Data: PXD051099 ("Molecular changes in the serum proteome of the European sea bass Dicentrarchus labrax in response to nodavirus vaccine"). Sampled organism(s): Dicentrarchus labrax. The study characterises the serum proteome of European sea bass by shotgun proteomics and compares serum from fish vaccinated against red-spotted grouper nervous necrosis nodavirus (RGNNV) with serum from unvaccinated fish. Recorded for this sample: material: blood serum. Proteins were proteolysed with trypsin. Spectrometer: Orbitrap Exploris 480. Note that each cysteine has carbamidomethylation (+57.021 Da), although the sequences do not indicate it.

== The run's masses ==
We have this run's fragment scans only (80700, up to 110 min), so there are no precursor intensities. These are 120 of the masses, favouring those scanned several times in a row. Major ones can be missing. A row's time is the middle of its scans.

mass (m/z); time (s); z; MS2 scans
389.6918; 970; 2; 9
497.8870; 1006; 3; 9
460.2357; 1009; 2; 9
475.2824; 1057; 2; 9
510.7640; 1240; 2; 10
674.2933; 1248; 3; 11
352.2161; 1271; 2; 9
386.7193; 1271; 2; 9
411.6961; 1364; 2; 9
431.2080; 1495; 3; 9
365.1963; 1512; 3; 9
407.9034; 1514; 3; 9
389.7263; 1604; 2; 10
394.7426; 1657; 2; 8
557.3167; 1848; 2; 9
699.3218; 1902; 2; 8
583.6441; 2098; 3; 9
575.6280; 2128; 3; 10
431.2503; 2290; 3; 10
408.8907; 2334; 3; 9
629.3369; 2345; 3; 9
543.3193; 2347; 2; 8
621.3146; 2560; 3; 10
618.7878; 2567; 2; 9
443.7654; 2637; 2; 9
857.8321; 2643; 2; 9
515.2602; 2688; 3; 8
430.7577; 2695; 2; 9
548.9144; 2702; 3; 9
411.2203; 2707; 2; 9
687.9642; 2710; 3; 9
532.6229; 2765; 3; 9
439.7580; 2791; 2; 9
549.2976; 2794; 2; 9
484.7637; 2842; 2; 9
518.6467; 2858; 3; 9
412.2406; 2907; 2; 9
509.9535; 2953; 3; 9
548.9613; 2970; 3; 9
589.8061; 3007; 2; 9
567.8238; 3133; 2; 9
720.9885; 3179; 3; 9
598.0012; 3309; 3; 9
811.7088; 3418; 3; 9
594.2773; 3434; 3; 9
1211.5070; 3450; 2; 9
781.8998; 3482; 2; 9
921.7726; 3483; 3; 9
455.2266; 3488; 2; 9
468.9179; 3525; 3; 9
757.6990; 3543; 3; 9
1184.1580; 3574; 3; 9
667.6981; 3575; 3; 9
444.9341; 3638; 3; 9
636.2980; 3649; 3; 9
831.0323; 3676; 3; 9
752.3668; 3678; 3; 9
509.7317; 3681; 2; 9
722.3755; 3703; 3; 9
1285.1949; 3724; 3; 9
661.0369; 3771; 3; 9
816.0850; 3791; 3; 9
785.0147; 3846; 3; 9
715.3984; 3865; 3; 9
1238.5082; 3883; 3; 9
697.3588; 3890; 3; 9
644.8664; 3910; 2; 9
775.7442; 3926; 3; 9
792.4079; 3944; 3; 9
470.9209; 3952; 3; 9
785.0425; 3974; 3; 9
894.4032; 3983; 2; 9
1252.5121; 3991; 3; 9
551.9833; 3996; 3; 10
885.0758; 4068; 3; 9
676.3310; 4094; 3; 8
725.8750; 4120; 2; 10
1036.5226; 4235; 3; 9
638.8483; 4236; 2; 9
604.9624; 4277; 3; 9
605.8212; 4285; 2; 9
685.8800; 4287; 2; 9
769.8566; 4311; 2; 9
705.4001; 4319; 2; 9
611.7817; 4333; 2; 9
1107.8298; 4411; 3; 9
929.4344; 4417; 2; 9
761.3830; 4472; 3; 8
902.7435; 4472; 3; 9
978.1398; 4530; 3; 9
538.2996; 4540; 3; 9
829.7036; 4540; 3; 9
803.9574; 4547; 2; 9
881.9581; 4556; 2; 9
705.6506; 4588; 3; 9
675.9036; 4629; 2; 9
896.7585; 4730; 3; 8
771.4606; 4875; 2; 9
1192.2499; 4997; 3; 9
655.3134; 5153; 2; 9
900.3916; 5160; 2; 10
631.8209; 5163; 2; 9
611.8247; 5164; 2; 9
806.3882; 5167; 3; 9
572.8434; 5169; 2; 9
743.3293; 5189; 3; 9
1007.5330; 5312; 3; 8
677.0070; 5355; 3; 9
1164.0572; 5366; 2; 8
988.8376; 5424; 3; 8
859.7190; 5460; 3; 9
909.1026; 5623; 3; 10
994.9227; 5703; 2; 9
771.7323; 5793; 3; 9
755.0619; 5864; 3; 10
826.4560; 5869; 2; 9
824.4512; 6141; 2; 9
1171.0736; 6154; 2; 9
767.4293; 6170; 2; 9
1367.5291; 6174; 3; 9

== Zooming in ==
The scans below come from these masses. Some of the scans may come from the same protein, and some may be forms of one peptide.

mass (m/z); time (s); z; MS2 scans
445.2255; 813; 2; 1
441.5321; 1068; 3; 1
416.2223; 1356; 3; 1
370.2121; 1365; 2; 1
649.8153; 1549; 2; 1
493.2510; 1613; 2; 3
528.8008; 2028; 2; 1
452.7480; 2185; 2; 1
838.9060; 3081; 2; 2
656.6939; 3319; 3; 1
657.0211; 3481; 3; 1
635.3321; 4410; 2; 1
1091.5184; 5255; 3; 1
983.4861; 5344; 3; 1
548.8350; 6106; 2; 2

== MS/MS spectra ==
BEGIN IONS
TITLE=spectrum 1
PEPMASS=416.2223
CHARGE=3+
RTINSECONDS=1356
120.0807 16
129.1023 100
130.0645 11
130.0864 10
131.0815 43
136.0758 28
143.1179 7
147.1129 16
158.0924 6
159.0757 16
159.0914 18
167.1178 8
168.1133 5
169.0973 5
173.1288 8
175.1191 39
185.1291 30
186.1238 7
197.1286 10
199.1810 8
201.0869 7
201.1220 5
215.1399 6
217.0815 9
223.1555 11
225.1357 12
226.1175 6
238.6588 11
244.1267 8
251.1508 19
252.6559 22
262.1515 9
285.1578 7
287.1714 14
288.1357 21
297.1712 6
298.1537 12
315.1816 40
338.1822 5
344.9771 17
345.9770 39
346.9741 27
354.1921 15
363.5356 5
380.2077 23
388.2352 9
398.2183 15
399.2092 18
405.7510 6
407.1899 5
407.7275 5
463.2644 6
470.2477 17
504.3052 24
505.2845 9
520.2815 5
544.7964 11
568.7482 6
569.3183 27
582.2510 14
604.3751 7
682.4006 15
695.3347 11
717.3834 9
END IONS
Proposed sequence: SAYDKIVAHSR
Certainty: confident, 99%
Peak assignments: a2+ 131.0815, imm. Y 136.0758, y1-NH3+ 158.0924, b2+ 159.0757, y1+ 175.1191, y2+ 262.1515, y5++ 285.1578, y9+++ 363.5356, b7-H2O++ 380.2077, y3+ 399.2092, y7++ 405.7510, int YDK 407.1899, y8++ 463.2644, y4+ 470.2477, y9++ 544.7964, y5+ 569.3183, y6+ 682.4006

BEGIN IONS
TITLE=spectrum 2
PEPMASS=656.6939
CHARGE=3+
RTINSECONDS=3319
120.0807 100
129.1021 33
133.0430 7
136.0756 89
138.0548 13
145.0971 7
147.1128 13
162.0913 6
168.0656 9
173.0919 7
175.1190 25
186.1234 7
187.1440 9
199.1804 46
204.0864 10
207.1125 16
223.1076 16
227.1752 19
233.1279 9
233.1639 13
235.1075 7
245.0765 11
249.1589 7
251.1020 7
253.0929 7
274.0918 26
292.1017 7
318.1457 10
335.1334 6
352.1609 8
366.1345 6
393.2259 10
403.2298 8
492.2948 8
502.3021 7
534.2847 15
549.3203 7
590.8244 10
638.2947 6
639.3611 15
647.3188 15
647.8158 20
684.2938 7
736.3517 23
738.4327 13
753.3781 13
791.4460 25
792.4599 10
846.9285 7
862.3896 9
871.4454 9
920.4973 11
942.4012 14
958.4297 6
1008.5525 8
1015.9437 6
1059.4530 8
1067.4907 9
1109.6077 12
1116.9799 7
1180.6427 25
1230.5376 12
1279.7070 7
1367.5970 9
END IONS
Proposed sequence: IIYGNQVATNGVVHVIDR
Certainty: confident, 99%
Peak assignments: imm. Y 136.0756, y1+ 175.1190, a2+ 199.1804, b2+ 227.1752, int YGN 335.1334, int GVVH 393.2259, y3+ 403.2298, y4+ 502.3021, y11++ 590.8244, y5+ 639.3611, y6+ 738.4327, y16++ 871.4454, y9+ 1008.5525, y10+ 1109.6077, y11+ 1180.6427, y12+ 1279.7070

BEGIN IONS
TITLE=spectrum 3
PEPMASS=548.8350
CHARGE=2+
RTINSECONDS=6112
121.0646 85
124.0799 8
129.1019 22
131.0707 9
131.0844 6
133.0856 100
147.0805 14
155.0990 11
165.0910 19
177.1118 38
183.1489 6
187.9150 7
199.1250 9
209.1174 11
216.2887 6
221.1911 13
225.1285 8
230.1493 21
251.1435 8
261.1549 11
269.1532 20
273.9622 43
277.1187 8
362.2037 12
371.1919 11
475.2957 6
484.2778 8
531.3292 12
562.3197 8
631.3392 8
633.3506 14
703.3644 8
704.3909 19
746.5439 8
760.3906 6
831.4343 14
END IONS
Proposed sequence: no reliable match

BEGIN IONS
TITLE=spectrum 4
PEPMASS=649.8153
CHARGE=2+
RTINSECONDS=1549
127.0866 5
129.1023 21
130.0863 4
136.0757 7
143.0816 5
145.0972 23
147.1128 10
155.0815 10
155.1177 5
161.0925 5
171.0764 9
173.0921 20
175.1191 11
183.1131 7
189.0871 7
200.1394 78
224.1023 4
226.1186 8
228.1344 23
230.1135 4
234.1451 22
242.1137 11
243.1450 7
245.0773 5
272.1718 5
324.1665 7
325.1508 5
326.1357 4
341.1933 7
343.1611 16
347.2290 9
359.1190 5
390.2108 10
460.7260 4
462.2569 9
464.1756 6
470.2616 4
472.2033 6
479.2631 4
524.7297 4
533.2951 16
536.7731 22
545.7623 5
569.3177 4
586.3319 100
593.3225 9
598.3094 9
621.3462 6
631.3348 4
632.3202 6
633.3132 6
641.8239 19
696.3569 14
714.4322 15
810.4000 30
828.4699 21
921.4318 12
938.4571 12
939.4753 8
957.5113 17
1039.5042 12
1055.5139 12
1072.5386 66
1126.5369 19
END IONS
Proposed sequence: ATSTQNYADISK
Certainty: confident, 99%
Peak assignments: y1-H2O+ 129.1023, y1-NH3+ 130.0863, imm. Y 136.0757, a2+ 145.0972, y1+ 147.1128, b2-H2O+ 155.0815, b2+ 173.0921, y2+ 234.1451, b3-H2O+ 242.1137, b4-H2O+ 343.1611, y3+ 347.2290, y8-H2O++ 460.7260, y4+ 462.2569, int NYAD 464.1756, b5-NH3+ 472.2033, y5+ 533.2951, y6+ 696.3569, y7+ 810.4000, y8-NH3+ 921.4318, y8+ 938.4571, y9+ 1039.5042, y10+ 1126.5369

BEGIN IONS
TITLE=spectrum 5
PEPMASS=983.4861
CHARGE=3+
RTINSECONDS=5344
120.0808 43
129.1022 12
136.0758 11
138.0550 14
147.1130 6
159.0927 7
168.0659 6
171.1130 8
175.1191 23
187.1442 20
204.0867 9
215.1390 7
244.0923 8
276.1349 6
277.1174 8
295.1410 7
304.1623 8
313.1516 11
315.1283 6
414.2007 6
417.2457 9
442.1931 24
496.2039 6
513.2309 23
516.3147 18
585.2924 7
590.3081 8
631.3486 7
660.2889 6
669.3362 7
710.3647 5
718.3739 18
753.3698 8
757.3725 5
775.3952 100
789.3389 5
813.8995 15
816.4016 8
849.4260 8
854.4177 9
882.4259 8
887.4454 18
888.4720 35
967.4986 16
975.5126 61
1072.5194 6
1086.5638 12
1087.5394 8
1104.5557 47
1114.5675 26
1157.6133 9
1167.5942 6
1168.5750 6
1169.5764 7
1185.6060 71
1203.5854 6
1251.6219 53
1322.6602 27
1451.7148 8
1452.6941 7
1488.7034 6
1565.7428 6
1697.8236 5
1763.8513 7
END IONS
Proposed sequence: LGQPGHYTLFAPTNEAFESLGSDVLER
Certainty: confident, 99%
Peak assignments: imm. F 120.0808, imm. Y 136.0758, b2+ 171.1130, y1+ 175.1191, int TL-CO 187.1442, int TL 215.1390, int NE 244.0923, int FE 277.1174, int PTN-H2O 295.1410, y2+ 304.1623, int PTN 313.1516, int NEA 315.1283, y3+ 417.2457, int PTNE 442.1931, int PTNEA 513.2309, y4+ 516.3147, b6+ 590.3081, int PGHYTL 669.3362, y6+ 718.3739, b7+ 753.3698, y7+ 775.3952, b15++ 813.8995, b16++ 849.4260, b8+ 854.4177, y16++ 882.4259, y8+ 888.4720, b9+ 967.4986, y9+ 975.5126, b20++ 1087.5394, y10+ 1104.5557, b10+ 1114.5675, a11+ 1157.6133, b11-H2O+ 1167.5942, b11-NH3+ 1168.5750, b11-NH3+ M+1 1169.5764, b11+ 1185.6060, y11+ 1251.6219, y12+ 1322.6602, y13+ 1451.7148, y14+ 1565.7428, b16+ 1697.8236, y16+ 1763.8513

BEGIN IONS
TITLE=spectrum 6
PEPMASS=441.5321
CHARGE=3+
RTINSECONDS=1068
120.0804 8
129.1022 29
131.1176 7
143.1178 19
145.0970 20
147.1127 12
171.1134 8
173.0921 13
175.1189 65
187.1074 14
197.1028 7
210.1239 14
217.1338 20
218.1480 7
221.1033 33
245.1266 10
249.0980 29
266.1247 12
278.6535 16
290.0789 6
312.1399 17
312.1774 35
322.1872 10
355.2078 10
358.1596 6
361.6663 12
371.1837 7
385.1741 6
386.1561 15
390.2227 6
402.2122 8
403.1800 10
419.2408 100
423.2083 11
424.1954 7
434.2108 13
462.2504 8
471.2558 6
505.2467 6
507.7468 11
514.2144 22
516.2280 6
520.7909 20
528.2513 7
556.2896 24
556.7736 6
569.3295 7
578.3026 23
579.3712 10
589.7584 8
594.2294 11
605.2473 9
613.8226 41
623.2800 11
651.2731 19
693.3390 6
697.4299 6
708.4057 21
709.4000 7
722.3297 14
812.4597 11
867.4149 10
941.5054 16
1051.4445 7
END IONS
Proposed sequence: not identified

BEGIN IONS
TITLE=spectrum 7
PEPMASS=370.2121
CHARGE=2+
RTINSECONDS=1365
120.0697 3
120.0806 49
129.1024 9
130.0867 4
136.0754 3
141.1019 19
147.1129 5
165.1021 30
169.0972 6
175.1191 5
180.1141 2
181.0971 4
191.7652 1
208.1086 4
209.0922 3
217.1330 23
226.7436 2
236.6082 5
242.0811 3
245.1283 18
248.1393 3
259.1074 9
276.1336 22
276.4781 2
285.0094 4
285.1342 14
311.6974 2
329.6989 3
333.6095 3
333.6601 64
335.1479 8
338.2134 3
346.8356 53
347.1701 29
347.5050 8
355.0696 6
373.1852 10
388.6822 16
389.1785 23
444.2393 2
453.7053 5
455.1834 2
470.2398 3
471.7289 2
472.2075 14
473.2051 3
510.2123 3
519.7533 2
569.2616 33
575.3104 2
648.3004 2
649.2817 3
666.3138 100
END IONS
Proposed sequence: unassigned

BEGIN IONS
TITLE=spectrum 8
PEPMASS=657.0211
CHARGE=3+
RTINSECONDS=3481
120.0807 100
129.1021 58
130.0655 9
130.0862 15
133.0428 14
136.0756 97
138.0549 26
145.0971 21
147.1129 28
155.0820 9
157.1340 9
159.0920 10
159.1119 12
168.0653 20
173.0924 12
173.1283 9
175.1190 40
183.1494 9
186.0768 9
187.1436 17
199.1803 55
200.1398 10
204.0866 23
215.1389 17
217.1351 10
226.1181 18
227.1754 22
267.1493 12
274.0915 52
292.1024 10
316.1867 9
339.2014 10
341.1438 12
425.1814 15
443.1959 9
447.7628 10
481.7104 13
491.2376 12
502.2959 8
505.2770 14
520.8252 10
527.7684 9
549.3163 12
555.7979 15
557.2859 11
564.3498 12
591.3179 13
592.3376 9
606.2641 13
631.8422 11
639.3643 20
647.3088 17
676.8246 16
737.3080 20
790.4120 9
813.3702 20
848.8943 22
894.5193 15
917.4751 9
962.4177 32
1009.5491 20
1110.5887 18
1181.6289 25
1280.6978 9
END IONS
Compared with scan 2, the neutral mass is about 0.98 Da heavier. Recurring here: scan 2's b2+, y1+, y4+ and y5+. Shifted by that mass, divided by the ion's charge: that scan's y9+ to 1009.5491, y10+ to 1110.5887, y11+ to 1181.6289, y11++ to 591.3179, y12+ to 1280.6978.
Proposed sequence: IIYGNQVATN(deam)GVVHVIDR
Certainty: confident, 99%
Peak assignments: imm. Y 136.0756, y1+ 175.1190, a2+ 199.1803, b2+ 227.1754, y8++ 447.7628, y4+ 502.2959, y9++ 505.2770, y10++ 555.7979, y11++ 591.3179, y12-H2O++ 631.8422, y5+ 639.3643, y15++ 790.4120, y8+ 894.5193, y9+ 1009.5491, y10+ 1110.5887, y11+ 1181.6289, y12+ 1280.6978

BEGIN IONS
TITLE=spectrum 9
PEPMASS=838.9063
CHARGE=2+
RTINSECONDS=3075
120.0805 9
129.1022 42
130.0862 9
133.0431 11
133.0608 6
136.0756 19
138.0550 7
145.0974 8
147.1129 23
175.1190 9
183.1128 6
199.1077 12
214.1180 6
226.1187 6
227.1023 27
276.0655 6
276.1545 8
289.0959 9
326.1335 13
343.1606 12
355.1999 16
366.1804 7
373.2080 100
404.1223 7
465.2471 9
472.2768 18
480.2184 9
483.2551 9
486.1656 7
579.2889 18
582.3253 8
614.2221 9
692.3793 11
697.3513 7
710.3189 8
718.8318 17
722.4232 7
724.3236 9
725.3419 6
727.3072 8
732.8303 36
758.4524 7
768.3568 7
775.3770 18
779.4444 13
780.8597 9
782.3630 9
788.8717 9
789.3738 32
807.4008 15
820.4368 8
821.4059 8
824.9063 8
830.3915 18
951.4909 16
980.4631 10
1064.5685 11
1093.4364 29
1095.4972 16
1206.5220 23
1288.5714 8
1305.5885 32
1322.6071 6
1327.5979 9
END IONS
Proposed sequence: unassigned

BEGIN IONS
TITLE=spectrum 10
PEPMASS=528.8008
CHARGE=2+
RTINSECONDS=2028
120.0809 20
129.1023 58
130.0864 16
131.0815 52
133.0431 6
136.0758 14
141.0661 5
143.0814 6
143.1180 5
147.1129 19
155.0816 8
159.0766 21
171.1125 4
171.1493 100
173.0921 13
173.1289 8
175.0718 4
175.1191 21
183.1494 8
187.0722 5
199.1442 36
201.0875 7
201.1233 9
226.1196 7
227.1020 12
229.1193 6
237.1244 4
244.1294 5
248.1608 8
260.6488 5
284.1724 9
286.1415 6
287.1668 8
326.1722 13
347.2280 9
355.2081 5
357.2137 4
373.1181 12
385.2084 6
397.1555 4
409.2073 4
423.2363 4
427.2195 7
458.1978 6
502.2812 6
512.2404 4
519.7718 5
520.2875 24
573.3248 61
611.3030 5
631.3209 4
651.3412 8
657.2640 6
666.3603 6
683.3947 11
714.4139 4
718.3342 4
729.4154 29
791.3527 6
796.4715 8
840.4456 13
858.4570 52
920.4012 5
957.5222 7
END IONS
Proposed sequence: VVEGVPEVTK
Certainty: confident, 99%
Peak assignments: y1-H2O+ 129.1023, y1-NH3+ 130.0864, y1+ 147.1129, int EG-CO 159.0766, a2+ 171.1493, int VT-CO 173.1289, int EG 187.0722, b2+ 199.1442, int VT 201.1233, int PE 227.1020, int VE 229.1193, y2+ 248.1608, int VEG 286.1415, y5++ 287.1668, int VPE 326.1722, y3+ 347.2280, a4+ 357.2137, b4+ 385.2084, int PEVT 427.2195, parent-NH3++ 520.2875, y5+ 573.3248, y7+ 729.4154, y8-H2O+ 840.4456, y8+ 858.4570, y9+ 957.5222

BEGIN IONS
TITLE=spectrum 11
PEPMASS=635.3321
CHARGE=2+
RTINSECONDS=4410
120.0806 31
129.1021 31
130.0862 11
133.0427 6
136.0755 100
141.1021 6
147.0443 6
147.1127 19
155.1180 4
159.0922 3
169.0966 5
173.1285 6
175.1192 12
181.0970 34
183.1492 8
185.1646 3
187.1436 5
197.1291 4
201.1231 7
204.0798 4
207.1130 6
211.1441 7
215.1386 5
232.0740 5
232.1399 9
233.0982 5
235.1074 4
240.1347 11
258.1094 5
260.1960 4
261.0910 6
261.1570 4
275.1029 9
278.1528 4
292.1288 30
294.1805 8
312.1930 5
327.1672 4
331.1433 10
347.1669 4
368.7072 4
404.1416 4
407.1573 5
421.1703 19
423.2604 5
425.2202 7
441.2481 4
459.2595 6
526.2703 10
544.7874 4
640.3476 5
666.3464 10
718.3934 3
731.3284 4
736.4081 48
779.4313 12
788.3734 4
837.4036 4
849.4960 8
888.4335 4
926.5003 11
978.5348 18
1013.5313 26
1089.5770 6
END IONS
Proposed sequence: YQEIPLTFMK
Certainty: confident, 99%
Peak assignments: imm. F 120.0806, y1-H2O+ 129.1021, y1-NH3+ 130.0862, imm. Y 136.0755, y1+ 147.1127, int IP-CO 183.1492, int LT-CO 187.1436, int LT-H2O 197.1291, int IP 211.1441, int LT 215.1386, int QE 258.1094, b2-NH3+ 275.1029, y2+ 278.1528, b2+ 292.1288, int PLT-H2O 294.1805, int PLT 312.1930, y6++ 368.7072, b3-NH3+ 404.1416, b3+ 421.1703, y3+ 425.2202, int PLTF 459.2595, y4+ 526.2703, y9-H2O++ 544.7874, y6-H2O+ 718.3934, y6+ 736.4081, y7+ 849.4960, y8+ 978.5348, y9-NH3+ 1089.5770
Likely interfering peptide: GSISFINEYIK/2 at m/z 635.84, with y2+ 260.1960, y3+ 423.2604, y5+ 666.3464, y6+ 779.4313, y7+ 926.5003, y8+ 1013.5313

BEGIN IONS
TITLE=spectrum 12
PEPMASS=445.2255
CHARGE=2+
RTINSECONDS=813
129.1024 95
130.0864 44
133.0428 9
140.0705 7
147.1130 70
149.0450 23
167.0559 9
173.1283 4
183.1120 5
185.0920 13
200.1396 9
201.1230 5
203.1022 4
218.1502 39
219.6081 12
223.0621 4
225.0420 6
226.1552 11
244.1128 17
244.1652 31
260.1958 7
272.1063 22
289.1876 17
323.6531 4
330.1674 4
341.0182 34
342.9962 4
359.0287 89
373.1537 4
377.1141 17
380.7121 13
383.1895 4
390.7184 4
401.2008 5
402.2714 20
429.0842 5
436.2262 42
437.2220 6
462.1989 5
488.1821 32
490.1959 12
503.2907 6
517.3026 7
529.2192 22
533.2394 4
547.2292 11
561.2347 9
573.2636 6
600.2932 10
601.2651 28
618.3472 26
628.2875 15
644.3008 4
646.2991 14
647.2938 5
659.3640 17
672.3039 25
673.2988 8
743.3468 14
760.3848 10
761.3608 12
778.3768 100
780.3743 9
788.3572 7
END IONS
Proposed sequence: KEVCEPK
Certainty: fairly confident, 85%
Peak assignments: y1-H2O+ 129.1024, y1-NH3+ 130.0864, imm. C(cam) 133.0428, y1+ 147.1130, y2-H2O+ 226.1552, y2+ 244.1652, b5++ 323.6531, parent-H2O++ 436.2262, y4+ 533.2394, b5-H2O+ 628.2875, b5+ 646.2991, b6+ 743.3468, y6+ 761.3608

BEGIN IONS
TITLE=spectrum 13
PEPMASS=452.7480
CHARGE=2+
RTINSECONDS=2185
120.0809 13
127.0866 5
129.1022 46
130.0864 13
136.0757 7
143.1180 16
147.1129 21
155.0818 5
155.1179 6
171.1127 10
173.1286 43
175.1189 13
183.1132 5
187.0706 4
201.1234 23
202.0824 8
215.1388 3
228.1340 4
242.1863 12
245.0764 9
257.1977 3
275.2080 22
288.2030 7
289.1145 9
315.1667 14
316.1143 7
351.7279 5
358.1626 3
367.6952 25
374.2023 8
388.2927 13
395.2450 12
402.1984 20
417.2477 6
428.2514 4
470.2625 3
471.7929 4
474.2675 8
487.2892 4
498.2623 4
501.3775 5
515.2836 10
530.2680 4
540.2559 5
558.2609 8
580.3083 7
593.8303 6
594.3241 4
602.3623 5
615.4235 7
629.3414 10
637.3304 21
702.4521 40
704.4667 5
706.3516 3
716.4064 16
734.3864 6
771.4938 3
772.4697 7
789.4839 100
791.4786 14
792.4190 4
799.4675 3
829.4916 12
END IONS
Proposed sequence: LGPGYLER
Certainty: fairly confident, 90%
Peak assignments: imm. Y 136.0757, a2+ 143.1180, b2+ 171.1127, y1+ 175.1189, y6++ 367.6952, y3+ 417.2477, y4+ 580.3083, y5+ 637.3304, y6+ 734.3864
Likely interfering peptide: VADELLNKGEIR/3 at m/z 452.92, with y2+ 288.2030, y4+ 474.2675, y5+ 602.3623, y6+ 716.4064, y7+ 829.4916

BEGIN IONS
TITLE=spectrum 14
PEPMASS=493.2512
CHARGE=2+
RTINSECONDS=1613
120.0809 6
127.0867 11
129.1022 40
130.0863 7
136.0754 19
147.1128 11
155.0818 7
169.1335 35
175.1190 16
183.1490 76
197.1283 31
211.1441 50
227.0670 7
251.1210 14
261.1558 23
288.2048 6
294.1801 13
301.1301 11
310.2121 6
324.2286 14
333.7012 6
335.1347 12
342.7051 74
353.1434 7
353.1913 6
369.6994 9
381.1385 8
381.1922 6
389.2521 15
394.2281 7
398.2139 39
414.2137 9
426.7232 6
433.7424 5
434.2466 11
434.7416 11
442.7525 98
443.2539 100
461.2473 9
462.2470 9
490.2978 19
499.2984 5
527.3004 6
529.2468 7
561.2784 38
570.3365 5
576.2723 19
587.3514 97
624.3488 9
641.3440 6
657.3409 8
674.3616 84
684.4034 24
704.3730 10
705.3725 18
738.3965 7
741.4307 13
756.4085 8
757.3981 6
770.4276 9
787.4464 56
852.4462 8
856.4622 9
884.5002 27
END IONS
Proposed sequence: HYLFMFK
Certainty: leaning, 65%
Peak assignments: imm. F 120.0809, y1-H2O+ 129.1022, y1-NH3+ 130.0863, imm. Y 136.0754, y1+ 147.1128, y2+ 294.1801, b2+ 301.1301, b3+ 414.2137, b4+ 561.2784
Likely interfering peptide: VPLLYHNK/2 at m/z 492.29, with b2+ 197.1283, y2+ 261.1558, b3+ 310.2121, y3+ 398.2139, y5+ 674.3616, y6+ 787.4464, y7+ 884.5002

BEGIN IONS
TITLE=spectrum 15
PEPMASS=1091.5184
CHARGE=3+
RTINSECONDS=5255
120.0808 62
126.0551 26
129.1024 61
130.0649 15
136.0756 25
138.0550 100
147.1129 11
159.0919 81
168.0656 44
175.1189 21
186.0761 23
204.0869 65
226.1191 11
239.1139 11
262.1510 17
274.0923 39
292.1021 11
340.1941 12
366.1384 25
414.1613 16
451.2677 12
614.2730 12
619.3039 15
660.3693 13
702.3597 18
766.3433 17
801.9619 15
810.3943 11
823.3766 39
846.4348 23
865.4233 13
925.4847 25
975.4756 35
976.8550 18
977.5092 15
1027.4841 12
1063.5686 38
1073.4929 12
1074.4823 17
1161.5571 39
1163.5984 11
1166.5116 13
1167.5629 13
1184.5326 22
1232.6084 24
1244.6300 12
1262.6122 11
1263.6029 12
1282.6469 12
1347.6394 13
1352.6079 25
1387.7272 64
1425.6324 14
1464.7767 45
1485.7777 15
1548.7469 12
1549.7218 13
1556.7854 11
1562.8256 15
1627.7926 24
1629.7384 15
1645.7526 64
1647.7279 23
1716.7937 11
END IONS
Proposed sequence: LKPEIEGSGSYTFFAPSNDAWENLDETVR
Certainty: fairly confident, 90%
Peak assignments: imm. F 120.0808, imm. Y 136.0756, imm. W 159.0919, y1+ 175.1189, int PSND 414.1613, y5+ 619.3039, y13-NH3++ 766.3433, y14++ 823.3766, y7+ 846.4348, y8+ 975.4756, b11+ 1161.5571, y10+ 1232.6084, b12-H2O+ 1244.6300, b12+ 1262.6122, y11+ 1347.6394, b28++ 1549.7218, b14+ 1556.7854, b15+ 1627.7926, y14+ 1645.7526, y15+ 1716.7937

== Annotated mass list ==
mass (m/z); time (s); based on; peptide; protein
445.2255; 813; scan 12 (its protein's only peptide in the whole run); KEVCEPK; usp40 (rests on one peptide)
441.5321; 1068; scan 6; unlabelled; -
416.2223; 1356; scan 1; SAYDKIVAHSR; postnb
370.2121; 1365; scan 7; unlabelled; -
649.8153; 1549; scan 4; ATSTQNYADISK; postnb
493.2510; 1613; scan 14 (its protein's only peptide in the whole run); HYLFMFK (uncertain); radil2a, if the peptide is right (rests on one peptide)
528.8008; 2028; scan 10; VVEGVPEVTK; postnb
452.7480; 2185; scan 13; LGPGYLER; a variant or close relative of postnb
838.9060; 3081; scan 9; unlabelled; -
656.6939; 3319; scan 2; IIYGNQVATNGVVHVIDR; postnb
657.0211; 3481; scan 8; IIYGNQVATN(deam)GVVHVIDR; postnb
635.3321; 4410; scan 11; YQEIPLTFMK; postnb
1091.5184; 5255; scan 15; LKPEIEGSGSYTFFAPSNDAWENLDETVR; postnb
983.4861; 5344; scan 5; LGQPGHYTLFAPTNEAFESLGSDVLER; postnb
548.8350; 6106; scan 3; unlabelled; -

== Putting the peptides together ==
- Scans 1, 2, 4, 5, 8, 10, 11, 13 and 15: 8 peptides of Periostin (postnb, A0A8C4I9T9) or of its close relatives.